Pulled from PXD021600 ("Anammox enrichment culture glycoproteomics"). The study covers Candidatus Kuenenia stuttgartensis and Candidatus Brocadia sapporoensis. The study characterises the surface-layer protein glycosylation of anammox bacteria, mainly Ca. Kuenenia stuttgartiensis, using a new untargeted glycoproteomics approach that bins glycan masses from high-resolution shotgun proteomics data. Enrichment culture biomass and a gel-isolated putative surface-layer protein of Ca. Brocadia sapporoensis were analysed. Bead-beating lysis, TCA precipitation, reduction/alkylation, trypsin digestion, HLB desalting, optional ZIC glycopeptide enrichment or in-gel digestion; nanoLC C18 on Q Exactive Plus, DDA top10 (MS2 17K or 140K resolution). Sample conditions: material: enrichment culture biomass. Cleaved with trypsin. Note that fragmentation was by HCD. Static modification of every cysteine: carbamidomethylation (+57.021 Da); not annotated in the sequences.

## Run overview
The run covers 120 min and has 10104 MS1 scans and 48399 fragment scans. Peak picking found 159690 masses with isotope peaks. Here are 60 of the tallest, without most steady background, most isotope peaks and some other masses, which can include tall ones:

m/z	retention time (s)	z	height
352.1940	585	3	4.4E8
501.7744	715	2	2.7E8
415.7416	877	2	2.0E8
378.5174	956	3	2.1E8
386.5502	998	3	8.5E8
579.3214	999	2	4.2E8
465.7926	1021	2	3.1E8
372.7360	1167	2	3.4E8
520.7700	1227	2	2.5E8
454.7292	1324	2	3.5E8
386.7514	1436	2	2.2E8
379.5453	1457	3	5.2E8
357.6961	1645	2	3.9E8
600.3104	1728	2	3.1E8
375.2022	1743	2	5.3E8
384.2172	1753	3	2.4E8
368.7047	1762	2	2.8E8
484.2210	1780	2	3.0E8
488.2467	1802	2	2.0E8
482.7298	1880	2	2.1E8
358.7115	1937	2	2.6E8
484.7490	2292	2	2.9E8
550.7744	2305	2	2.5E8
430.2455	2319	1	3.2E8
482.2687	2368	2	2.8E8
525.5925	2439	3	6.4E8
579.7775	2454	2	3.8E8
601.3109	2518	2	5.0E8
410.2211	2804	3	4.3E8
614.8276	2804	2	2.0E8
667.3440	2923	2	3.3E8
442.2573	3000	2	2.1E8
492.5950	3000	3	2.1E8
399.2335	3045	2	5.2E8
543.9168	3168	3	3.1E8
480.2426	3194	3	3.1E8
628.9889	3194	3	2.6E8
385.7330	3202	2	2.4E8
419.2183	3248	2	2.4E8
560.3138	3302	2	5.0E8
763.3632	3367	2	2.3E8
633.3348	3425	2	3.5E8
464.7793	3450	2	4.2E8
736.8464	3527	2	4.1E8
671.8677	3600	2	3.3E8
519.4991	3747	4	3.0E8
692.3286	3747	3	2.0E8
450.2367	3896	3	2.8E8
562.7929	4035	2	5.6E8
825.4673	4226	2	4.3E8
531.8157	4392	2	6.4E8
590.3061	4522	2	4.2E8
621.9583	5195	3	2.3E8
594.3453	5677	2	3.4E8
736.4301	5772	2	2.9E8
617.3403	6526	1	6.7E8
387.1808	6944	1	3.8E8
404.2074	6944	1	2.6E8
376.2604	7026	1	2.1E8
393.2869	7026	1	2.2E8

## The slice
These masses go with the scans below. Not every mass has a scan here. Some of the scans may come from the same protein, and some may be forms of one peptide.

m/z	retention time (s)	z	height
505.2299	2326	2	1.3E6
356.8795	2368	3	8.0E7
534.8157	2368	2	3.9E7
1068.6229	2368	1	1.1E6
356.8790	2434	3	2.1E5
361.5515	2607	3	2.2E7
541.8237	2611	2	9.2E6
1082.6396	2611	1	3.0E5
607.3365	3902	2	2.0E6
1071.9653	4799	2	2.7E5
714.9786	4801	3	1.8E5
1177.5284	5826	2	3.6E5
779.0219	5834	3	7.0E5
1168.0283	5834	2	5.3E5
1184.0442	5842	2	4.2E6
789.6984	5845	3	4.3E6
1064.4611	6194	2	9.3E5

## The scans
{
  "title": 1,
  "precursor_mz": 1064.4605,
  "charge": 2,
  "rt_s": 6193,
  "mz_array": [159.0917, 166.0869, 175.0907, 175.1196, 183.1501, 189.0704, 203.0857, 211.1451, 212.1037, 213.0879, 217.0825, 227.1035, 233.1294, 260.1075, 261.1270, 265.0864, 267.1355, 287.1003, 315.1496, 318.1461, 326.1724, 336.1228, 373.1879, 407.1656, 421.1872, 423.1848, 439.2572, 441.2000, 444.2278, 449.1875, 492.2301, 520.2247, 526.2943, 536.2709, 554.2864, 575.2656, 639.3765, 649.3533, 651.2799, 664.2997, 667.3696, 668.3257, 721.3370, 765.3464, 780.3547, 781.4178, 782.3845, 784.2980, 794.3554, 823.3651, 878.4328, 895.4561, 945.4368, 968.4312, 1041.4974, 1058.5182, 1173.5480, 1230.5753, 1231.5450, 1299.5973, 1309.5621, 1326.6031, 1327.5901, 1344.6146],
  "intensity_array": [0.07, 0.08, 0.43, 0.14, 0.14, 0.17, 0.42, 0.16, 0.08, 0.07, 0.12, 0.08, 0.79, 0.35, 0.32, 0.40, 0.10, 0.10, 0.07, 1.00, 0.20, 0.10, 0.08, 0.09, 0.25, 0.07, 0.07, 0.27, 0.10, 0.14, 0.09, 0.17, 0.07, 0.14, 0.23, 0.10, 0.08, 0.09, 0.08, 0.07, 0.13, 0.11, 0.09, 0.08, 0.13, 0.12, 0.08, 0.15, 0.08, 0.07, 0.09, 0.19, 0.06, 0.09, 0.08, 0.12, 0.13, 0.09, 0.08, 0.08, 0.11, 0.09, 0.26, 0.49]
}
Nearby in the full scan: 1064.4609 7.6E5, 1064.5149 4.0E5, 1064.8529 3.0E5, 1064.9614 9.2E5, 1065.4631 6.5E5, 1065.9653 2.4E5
Leading candidate: LPLDDLNNYDGNPYGMAMD, very high
From: Hydrazine synthase subunit beta (kuste2859, Q1Q0T4, Kuenenia stuttgartiensis)
Marked peaks:
318.1461 → int PYG
1344.6146 → b12+
265.0864 → y2+
260.1075 → int GMA
441.2000 → int PLDD
1327.5901 → b12-NH3+
554.2864 → b5+
326.1724 → int PLD
895.4561 → b8+
520.2247 → int PYGMA
211.1451 → b2+
784.2980 → y7+
183.1501 → a2+
536.2709 → b5-H2O+
449.1875 → int PYGM
1173.5480 → b10+
667.3696 → b6+
781.4178 → b7+
1058.5182 → b9+
668.3257 → int PLDDLN
287.1003 → int DGN
336.1228 → y3+
1326.6031 → b12-H2O+
878.4328 → b8-NH3+
1230.5753 → b11+
649.3533 → b6-H2O+
639.3765 → a6+
1041.4974 → b9-NH3+
439.2572 → b4+

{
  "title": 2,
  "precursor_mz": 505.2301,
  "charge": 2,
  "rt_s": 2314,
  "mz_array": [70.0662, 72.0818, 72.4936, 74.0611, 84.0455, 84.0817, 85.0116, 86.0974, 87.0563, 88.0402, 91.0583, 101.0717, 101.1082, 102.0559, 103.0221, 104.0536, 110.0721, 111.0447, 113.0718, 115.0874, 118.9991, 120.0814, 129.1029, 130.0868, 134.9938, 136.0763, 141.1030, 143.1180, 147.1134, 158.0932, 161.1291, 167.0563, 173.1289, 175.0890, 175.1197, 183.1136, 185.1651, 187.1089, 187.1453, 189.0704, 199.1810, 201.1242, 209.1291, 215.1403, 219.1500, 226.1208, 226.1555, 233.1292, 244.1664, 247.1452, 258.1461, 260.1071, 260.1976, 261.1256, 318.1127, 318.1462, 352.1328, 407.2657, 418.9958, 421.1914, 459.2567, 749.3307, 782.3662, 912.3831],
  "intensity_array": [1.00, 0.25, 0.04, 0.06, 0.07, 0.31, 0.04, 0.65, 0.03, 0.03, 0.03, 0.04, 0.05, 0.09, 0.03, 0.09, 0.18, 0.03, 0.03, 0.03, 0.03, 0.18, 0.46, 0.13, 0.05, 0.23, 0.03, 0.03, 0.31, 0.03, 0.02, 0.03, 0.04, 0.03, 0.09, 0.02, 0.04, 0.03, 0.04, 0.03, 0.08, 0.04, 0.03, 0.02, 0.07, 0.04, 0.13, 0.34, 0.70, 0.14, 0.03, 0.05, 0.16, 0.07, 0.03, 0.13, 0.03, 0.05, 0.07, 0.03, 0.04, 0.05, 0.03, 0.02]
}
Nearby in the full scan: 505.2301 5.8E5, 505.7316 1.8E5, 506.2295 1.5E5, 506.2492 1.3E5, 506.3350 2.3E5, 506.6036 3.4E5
Leading candidate: PYGMAMDPK, high
From: Hydrazine synthase subunit beta (kuste2859, Q1Q0T4, Kuenenia stuttgartiensis)
Marked peaks:
70.0662 → imm. P
244.1664 → y2+
129.1029 → y1-H2O+
233.1292 → a2+
84.0817 → imm. K-NH3
147.1134 → y1+
136.0763 → imm. Y
318.1462 → b3+
226.1555 → y2-H2O+
130.0868 → y1-NH3+
104.0536 → imm. M
261.1256 → b2+
260.1071 → int GMA
101.1082 → imm. K
749.3307 → y7+
318.1127 → int AMD
88.0402 → imm. D
352.1328 → int YGM
189.0704 → int GM
912.3831 → y8+

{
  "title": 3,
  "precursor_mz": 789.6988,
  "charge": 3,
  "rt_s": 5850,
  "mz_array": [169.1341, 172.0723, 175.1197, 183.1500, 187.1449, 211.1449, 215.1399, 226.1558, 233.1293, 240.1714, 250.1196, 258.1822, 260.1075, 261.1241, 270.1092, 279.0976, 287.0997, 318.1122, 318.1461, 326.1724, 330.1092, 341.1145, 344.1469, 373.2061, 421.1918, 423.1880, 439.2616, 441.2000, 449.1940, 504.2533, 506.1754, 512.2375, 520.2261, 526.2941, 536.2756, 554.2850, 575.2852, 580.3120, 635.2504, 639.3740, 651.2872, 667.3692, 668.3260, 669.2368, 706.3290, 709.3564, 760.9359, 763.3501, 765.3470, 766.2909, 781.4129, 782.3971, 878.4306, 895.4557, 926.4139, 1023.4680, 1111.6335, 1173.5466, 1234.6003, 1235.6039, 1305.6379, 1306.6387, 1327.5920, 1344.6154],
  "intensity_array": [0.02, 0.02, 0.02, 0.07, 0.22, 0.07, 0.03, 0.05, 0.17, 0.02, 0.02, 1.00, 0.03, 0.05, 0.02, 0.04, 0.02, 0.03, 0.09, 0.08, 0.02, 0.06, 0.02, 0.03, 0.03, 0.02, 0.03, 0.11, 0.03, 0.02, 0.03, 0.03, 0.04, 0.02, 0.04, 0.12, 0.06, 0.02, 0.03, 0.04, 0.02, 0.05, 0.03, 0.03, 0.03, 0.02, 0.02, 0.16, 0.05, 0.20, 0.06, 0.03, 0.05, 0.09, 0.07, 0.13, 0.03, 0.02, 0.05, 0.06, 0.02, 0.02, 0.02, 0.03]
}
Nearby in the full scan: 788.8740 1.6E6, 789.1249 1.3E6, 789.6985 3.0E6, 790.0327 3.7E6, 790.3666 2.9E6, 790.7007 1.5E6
Leading candidate: unidentified

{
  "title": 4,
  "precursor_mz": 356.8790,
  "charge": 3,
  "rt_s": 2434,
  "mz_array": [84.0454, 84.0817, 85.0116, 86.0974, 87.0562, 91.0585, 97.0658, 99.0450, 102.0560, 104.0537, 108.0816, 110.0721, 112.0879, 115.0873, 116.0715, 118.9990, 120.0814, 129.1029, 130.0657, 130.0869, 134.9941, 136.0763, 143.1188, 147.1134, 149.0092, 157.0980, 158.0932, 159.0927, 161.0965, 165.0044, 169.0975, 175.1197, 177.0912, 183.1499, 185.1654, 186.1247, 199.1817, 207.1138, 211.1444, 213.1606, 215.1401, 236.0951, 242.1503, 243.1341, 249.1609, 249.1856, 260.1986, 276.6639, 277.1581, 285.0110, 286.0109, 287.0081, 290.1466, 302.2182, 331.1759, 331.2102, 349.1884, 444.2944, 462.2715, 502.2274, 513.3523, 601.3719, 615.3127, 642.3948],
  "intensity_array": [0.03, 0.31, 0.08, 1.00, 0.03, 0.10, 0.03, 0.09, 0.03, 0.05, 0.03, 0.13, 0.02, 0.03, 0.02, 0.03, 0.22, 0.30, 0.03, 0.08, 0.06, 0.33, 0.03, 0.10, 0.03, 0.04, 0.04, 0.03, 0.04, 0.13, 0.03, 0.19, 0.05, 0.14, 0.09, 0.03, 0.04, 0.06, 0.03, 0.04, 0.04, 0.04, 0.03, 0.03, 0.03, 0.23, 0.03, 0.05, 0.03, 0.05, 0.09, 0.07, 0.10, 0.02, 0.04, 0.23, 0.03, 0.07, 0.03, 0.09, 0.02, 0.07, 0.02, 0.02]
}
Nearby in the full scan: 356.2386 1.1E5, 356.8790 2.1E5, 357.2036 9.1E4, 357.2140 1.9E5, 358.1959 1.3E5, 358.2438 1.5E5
Leading candidate: GKYLYIGVR, very high
From: Hydrazine synthase subunit beta (kuste2859, Q1Q0T4, Kuenenia stuttgartiensis)
Marked peaks:
86.0974 → imm. L/I
136.0763 → imm. Y
84.0817 → imm. K-NH3
331.2102 → y3+
175.1197 → y1+
444.2944 → y4+
331.1759 → b3-H2O+
158.0932 → y1-NH3+
186.1247 → b2+
462.2715 → b4+
169.0975 → b2-NH3+
349.1884 → b3+
112.0879 → imm. R-NH3

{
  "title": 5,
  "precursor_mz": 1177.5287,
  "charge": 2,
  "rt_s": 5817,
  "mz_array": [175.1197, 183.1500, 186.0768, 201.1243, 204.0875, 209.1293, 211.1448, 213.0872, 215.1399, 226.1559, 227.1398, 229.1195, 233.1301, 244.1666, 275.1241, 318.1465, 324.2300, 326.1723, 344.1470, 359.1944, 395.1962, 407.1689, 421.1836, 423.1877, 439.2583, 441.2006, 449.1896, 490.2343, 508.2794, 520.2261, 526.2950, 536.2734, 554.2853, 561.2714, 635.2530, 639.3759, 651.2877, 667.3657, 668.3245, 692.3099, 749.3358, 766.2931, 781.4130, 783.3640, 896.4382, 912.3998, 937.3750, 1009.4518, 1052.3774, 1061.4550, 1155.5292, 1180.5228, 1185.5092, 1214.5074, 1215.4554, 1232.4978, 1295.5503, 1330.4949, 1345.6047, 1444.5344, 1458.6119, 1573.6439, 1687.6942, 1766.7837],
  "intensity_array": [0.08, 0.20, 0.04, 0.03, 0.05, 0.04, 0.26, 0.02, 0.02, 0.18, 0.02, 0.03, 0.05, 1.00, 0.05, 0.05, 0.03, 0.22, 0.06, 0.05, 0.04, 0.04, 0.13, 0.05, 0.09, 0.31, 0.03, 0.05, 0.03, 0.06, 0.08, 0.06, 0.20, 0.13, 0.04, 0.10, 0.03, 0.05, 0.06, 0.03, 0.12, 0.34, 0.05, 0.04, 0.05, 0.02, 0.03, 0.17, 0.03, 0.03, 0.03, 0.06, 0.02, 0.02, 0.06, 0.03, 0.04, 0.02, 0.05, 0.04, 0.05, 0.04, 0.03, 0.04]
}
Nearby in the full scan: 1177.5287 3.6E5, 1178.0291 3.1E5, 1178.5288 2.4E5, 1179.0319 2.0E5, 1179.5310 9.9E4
Against scan 1, this peptide measures about 226.14 Da heavier. Shared peaks include scan 1's b2+, b4+, b5+, b6+ and b7+.
Leading candidate: LPLDDLNN(+0.98)YDGNPYGMAMDPK, very high
From: Hydrazine synthase subunit beta (kuste2859, Q1Q0T4, Kuenenia stuttgartiensis)
Marked peaks:
244.1666 → y2+
441.2006 → int PLDD
211.1448 → b2+
326.1723 → int PLD
183.1500 → a2+
554.2853 → b5+
226.1559 → y2-H2O+
1009.4518 → y9+
561.2714 → y5+
749.3358 → y7+
639.3759 → a6+
439.2583 → b4+
1180.5228 → y11+
668.3245 → int PLDDLN
536.2734 → b5-H2O+
520.2261 → int PYGMA
344.1470 → int LDD
490.2343 → y4+
781.4130 → b7+
896.4382 → b8+
1458.6119 → y13+
359.1944 → y3+
318.1465 → int PYG
667.3657 → b6+
1345.6047 → b12+
1573.6439 → y14+
1295.5503 → y12+
324.2300 → b3+
692.3099 → y6+
449.1896 → int PYGM
201.1243 → int LD-CO
229.1195 → int LD
1687.6942 → y15+
213.0872 → int DP
227.1398 → y2-NH3+
912.3998 → y8+

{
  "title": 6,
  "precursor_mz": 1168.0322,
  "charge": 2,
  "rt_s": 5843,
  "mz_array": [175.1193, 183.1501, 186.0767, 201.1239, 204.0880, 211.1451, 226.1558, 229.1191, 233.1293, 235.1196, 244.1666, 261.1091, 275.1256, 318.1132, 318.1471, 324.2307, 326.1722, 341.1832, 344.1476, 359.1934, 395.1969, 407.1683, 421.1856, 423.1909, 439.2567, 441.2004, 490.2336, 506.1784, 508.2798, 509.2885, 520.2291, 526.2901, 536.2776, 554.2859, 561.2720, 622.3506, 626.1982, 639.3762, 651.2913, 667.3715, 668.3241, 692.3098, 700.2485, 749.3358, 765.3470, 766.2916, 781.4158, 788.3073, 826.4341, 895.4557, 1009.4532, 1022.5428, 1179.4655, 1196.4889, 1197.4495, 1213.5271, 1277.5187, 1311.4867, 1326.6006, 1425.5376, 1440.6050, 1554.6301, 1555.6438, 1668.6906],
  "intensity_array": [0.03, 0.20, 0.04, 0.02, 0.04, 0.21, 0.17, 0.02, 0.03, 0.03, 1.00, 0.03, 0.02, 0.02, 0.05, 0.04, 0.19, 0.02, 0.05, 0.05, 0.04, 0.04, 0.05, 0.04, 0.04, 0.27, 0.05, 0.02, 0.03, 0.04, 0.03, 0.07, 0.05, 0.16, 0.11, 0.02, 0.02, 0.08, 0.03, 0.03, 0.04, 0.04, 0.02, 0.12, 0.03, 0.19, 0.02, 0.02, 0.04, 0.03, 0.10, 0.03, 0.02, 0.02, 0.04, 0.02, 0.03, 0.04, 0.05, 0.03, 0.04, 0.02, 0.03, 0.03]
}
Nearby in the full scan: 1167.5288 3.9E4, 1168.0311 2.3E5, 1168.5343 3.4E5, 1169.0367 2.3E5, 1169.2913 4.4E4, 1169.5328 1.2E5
Relative to scan 5, the neutral mass is about 18.99 Da lighter. Shared peaks include scan 5's b7+, y2+, y3+, y4+, y5+, y6+, y7+ and y9+. Moved by the same mass: scan 5's b12+ to 1326.6006, y14+ to 1554.6301, y15+ to 1668.6906.
Leading candidate: LPLDDLNNYD(-18.01)GNPYGMAMDPK, high
From: Hydrazine synthase subunit beta (kuste2859, Q1Q0T4, Kuenenia stuttgartiensis)
Marked peaks:
244.1666 → y2+
441.2004 → int PLDD
211.1451 → b2+
183.1501 → a2+
326.1722 → int PLD
226.1558 → y2-H2O+
554.2859 → b5+
749.3358 → y7+
561.2720 → y5+
1009.4532 → y9+
639.3762 → a6+
526.2901 → a5+
318.1471 → int PYG
359.1934 → y3+
1326.6006 → b12+
536.2776 → b5-H2O+
344.1476 → int LDD
490.2336 → y4+
668.3241 → int PLDDLN
439.2567 → b4+
324.2307 → b3+
692.3098 → y6+
1440.6050 → y13+
1277.5187 → y12+
667.3715 → b6+
895.4557 → b8+
1668.6906 → y15+
1555.6438 → y14+ M+1
229.1191 → int LD
1554.6301 → y14+
318.1132 → int AMD
341.1832 → y3-H2O+
781.4158 → b7+
201.1239 → int LD-CO

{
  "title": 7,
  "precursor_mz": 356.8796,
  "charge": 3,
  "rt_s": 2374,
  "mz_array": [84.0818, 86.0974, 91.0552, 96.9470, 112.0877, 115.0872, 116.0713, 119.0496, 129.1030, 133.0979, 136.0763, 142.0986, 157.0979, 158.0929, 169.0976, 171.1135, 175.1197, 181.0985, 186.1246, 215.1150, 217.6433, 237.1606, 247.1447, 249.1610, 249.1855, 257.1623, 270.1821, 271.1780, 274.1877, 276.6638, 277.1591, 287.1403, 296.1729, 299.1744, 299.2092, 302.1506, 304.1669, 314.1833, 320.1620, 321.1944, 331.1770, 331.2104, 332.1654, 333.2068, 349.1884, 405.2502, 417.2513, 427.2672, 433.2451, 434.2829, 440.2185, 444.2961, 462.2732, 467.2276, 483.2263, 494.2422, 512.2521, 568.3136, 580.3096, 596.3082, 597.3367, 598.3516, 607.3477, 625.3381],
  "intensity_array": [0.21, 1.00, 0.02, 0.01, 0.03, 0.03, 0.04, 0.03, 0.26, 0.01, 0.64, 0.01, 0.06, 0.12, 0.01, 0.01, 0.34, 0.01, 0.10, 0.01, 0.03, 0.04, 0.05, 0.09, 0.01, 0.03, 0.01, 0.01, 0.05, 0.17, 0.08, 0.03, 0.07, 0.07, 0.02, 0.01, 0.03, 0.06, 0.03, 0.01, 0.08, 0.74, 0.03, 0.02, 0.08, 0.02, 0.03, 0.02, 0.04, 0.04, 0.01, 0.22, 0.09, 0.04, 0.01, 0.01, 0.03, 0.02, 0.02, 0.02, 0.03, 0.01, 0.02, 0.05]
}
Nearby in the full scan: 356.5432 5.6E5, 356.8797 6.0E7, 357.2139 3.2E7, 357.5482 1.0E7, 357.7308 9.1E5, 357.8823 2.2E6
The same precursor as scan 4. The peaks in common include that scan's b2+, b3+, b4+, y1+, y3+ and y4+.
Leading candidate: GKYLYIGVR, very high
From: Hydrazine synthase subunit beta (kuste2859, Q1Q0T4, Kuenenia stuttgartiensis)
Marked peaks:
86.0974 → imm. L/I
331.2104 → y3+
136.0763 → imm. Y
175.1197 → y1+
129.1030 → int GV-CO
444.2961 → y4+
84.0818 → imm. K-NH3
158.0929 → y1-NH3+
186.1246 → b2+
462.2732 → b4+
331.1770 → b3-H2O+
349.1884 → b3+
157.0979 → int GV
314.1833 → y3-NH3+
274.1877 → y2+
625.3381 → b5+
433.2451 → int YIGV
304.1669 → b5-H2O++
257.1623 → y2-NH3+
332.1654 → b3-NH3+
112.0877 → imm. R-NH3
427.2672 → y4-NH3+
568.3136 → int KYLY
405.2502 → int KYL
270.1821 → int IGV
169.0976 → b2-NH3+
321.1944 → a3+
440.2185 → int YLY
171.1135 → int IG

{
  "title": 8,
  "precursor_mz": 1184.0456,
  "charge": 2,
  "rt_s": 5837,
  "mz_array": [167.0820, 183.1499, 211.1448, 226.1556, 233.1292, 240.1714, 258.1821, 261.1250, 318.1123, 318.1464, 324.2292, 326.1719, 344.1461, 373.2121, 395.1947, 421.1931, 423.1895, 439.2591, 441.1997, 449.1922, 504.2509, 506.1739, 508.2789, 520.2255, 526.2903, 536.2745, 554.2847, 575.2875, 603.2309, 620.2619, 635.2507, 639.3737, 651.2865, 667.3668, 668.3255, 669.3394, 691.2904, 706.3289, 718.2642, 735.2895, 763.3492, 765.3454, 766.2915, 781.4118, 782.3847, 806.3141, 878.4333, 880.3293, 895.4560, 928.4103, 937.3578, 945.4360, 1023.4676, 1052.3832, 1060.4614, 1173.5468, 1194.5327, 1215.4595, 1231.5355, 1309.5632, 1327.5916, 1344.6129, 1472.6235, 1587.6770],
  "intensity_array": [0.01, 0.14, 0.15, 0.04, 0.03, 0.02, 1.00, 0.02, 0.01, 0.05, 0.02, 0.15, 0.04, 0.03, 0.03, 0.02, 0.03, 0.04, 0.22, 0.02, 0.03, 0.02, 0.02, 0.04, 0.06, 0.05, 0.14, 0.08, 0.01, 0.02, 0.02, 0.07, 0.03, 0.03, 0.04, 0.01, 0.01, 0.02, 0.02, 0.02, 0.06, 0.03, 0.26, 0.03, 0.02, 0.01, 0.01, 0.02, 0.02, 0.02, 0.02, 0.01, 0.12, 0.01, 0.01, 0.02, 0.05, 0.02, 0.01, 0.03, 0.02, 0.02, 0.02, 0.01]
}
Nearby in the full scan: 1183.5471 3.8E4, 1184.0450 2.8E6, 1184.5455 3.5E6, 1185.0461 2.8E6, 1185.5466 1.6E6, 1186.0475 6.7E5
Leading candidate: not identified

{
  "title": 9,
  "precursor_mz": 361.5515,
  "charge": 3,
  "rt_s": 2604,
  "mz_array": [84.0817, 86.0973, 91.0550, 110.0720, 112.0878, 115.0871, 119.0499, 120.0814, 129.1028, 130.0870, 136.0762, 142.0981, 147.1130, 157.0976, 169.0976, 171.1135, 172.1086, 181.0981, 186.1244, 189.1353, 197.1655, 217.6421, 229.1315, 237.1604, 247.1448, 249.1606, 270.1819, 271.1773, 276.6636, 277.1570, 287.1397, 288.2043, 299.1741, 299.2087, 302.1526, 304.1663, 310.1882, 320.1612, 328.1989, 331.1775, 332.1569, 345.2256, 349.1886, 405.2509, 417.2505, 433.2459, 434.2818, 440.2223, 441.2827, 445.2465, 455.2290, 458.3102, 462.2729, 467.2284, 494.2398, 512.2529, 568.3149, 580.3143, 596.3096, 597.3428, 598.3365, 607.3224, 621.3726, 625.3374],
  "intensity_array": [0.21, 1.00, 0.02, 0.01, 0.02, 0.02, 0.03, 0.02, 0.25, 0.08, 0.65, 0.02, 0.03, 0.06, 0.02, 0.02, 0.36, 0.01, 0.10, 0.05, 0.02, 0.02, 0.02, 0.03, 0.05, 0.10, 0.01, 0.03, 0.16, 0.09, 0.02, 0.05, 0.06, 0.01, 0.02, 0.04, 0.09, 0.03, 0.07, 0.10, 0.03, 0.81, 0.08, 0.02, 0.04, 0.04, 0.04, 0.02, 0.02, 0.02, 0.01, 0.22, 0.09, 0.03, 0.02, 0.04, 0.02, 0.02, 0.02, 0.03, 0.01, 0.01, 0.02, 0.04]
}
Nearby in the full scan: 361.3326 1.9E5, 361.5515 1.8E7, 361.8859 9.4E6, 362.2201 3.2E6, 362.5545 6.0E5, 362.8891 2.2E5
Compared with scan 7, this peptide measures about 14.02 Da heavier. Recurring here: that scan's b2+, b3+, b4+ and b5+. Shifted by that mass: scan 7's y1+ to 189.1353, y2+ to 288.2043, y3+ to 345.2256, y4+ to 458.3102.
Leading candidate: GKYLYIGVR(+14.02), high
From: Hydrazine synthase subunit beta (kuste2859, Q1Q0T4, Kuenenia stuttgartiensis)
Marked peaks:
86.0973 → imm. L/I
345.2256 → y3+
136.0762 → imm. Y
172.1086 → y1-NH3+
129.1028 → int GV-CO
458.3102 → y4+
84.0817 → imm. K-NH3
331.1775 → b3-H2O+
249.1606 → int YL-CO
186.1244 → b2+
277.1570 → int YL
462.2729 → b4+
349.1886 → b3+
328.1989 → y3-NH3+
157.0976 → int GV
189.1353 → y1+
288.2043 → y2+
625.3374 → b5+
433.2459 → int YIGV
304.1663 → b5-H2O++
271.1773 → y2-NH3+
597.3428 → a5+
441.2827 → y4-NH3+
568.3149 → int KYLY
405.2509 → int KYL
621.3726 → y5+
171.1135 → int IG
440.2223 → int YLY
169.0976 → b2-NH3+
445.2465 → b4-NH3+
270.1819 → int IGV
607.3224 → b5-H2O+

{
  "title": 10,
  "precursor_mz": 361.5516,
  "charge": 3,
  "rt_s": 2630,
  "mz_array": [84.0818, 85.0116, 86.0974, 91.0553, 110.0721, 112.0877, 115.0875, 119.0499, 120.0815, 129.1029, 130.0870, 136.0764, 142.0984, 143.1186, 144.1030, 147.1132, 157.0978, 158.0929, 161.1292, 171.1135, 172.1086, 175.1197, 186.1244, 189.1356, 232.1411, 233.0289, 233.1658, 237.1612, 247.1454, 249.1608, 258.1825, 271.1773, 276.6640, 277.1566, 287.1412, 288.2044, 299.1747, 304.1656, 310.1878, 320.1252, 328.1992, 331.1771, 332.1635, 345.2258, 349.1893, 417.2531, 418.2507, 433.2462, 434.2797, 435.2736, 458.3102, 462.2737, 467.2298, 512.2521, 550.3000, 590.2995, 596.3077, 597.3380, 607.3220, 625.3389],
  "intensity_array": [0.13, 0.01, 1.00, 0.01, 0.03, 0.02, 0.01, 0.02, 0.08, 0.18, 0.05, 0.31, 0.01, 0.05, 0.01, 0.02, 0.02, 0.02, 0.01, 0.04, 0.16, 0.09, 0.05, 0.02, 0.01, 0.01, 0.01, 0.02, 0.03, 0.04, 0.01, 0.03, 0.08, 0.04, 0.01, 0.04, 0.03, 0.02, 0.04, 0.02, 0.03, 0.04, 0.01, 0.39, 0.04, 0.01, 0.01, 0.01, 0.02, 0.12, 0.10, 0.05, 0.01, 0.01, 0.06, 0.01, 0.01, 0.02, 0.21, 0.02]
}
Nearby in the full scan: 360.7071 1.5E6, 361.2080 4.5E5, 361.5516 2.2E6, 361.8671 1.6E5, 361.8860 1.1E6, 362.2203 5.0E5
The same precursor as scan 9 and at about the same time. Recurring here: that scan's b2+, b3+, b4+, b5+, y1+, y2+, y3+ and y4+.
Leading candidate: GKYLYIGVR(+14.02), high
From: Hydrazine synthase subunit beta (kuste2859, Q1Q0T4, Kuenenia stuttgartiensis)
Marked peaks:
86.0974 → imm. L/I
345.2258 → y3+
136.0764 → imm. Y
607.3220 → b5-H2O+
129.1029 → int GV-CO
172.1086 → y1-NH3+
84.0818 → imm. K-NH3
458.3102 → y4+
143.1186 → int IG-CO
462.2737 → b4+
186.1244 → b2+
171.1135 → int IG
249.1608 → int YL-CO
331.1771 → b3-H2O+
288.2044 → y2+
277.1566 → int YL
349.1893 → b3+
271.1773 → y2-NH3+
328.1992 → y3-NH3+
625.3389 → b5+
434.2797 → a4+
189.1356 → y1+
157.0978 → int GV
304.1656 → b5-H2O++
332.1635 → b3-NH3+
433.2462 → int YIGV

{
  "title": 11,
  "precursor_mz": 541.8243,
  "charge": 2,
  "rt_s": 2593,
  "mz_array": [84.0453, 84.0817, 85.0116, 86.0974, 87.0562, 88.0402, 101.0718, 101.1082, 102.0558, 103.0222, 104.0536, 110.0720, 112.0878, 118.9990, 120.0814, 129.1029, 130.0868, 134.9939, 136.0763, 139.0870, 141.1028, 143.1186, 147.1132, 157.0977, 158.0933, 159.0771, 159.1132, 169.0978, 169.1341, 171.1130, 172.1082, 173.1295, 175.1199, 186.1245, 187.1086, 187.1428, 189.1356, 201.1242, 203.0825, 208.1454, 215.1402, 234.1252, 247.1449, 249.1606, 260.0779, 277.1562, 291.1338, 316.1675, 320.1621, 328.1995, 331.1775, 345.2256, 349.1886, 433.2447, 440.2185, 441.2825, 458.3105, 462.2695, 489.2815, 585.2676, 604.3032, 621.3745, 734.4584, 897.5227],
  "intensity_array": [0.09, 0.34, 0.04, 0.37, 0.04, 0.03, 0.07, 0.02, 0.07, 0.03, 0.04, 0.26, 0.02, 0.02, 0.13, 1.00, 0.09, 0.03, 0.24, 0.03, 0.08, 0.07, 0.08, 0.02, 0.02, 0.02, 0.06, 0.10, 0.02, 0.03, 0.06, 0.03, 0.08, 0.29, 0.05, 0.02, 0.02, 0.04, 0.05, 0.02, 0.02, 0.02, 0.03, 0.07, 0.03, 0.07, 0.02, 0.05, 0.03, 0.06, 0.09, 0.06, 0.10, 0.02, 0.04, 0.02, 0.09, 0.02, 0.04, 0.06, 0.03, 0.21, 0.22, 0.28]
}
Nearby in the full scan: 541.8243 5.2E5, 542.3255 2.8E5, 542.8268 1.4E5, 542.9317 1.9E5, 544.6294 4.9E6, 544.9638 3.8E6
Same neutral mass as scan 10, in a different charge state. The peaks in common include that scan's b2+, b3+, b4+, y1+, y3+ and y4+.
Leading candidate: GKYLYIGVR(+14.02), moderate
From: Hydrazine synthase subunit beta (kuste2859, Q1Q0T4, Kuenenia stuttgartiensis), if the peptide is right
Marked peaks:
86.0974 → imm. L/I
84.0817 → imm. K-NH3
186.1245 → b2+
897.5227 → y7+
136.0763 → imm. Y
734.4584 → y6+
621.3745 → y5+
169.0978 → b2-NH3+
349.1886 → b3+
331.1775 → b3-H2O+
458.3105 → y4+
172.1082 → y1-NH3+
328.1995 → y3-NH3+
345.2256 → y3+
440.2185 → int YLY
441.2825 → y4-NH3+
433.2447 → int YIGV
101.1082 → imm. K
189.1356 → y1+
462.2695 → b4+

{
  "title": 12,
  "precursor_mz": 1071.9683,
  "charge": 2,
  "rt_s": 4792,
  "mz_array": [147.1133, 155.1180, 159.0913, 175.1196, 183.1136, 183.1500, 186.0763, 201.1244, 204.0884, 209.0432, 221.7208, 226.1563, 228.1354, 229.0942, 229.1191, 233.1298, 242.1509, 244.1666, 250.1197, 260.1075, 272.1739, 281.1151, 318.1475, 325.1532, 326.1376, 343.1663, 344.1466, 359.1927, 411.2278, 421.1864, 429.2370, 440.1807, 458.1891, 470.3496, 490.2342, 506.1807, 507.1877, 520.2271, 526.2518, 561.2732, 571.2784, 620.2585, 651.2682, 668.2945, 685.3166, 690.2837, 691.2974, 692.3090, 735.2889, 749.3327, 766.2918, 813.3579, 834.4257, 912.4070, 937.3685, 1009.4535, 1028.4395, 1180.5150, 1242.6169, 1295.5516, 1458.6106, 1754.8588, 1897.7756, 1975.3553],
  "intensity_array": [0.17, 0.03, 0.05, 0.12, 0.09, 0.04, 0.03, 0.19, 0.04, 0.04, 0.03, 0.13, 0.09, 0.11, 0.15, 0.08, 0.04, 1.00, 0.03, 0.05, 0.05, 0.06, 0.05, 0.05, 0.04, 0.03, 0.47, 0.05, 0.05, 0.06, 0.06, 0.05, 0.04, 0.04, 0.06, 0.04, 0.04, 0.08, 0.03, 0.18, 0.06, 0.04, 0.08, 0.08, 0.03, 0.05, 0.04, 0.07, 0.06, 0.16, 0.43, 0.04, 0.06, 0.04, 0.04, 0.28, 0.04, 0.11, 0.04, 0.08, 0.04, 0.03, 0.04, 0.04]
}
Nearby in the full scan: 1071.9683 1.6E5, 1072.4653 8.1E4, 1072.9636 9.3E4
Relative to scan 2, the neutral mass is about 1133.48 Da heavier. The peaks in common include scan 2's y1+, y2+ and y7+.
Leading candidate: LDDLNNYDGNPYGMAMDPK, very high
From: Hydrazine synthase subunit beta (kuste2859, Q1Q0T4, Kuenenia stuttgartiensis)
Marked peaks:
244.1666 → y2+
344.1466 → b3+
1009.4535 → y9+
201.1244 → a2+
561.2732 → y5+
147.1133 → y1+
749.3327 → y7+
229.1191 → b2+
226.1563 → y2-H2O+
1180.5150 → y11+
229.0942 → int NN
228.1354 → int LN
668.2945 → b6-NH3+
520.2271 → int PYGMA
651.2682 → int PYGMAM
1295.5516 → y12+
692.3090 → y6+
571.2784 → b5+
490.2342 → y4+
318.1475 → int PYG
260.1075 → int GMA
359.1927 → y3+
1458.6106 → y13+
326.1376 → b3-H2O+
507.1877 → int NNYD
912.4070 → y8+
1897.7756 → y17-NH3+
458.1891 → int DDLN
685.3166 → b6+

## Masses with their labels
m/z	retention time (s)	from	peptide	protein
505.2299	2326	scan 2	PYGMAMDPK	kuste2859
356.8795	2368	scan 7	GKYLYIGVR	kuste2859
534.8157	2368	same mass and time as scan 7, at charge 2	GKYLYIGVR	kuste2859
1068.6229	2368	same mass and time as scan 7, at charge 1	GKYLYIGVR	kuste2859
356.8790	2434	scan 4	GKYLYIGVR	kuste2859
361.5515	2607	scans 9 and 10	GKYLYIGVR(+14.02)	kuste2859
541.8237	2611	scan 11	GKYLYIGVR(+14.02) (uncertain)	kuste2859, if the peptide is right
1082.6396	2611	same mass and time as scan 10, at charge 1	GKYLYIGVR(+14.02)	kuste2859
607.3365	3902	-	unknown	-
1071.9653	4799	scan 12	LDDLNNYDGNPYGMAMDPK	kuste2859
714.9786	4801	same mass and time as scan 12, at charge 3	LDDLNNYDGNPYGMAMDPK	kuste2859
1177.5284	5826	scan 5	LPLDDLNN(+0.98)YDGNPYGMAMDPK	kuste2859
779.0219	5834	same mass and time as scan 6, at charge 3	LPLDDLNNYD(-18.01)GNPYGMAMDPK	kuste2859
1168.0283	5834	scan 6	LPLDDLNNYD(-18.01)GNPYGMAMDPK	kuste2859
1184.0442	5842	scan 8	unknown	-
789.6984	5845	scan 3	unknown	-
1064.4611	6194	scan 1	LPLDDLNNYDGNPYGMAMD	kuste2859

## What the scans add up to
- Scans 1, 2, 4, 5, 6, 7, 9, 10 and 12: 5 peptides of Hydrazine synthase subunit beta (kuste2859, Q1Q0T4, Kuenenia stuttgartiensis). These scans cover residues 278-307 of its 386 residues. Scan 11 may belong here too.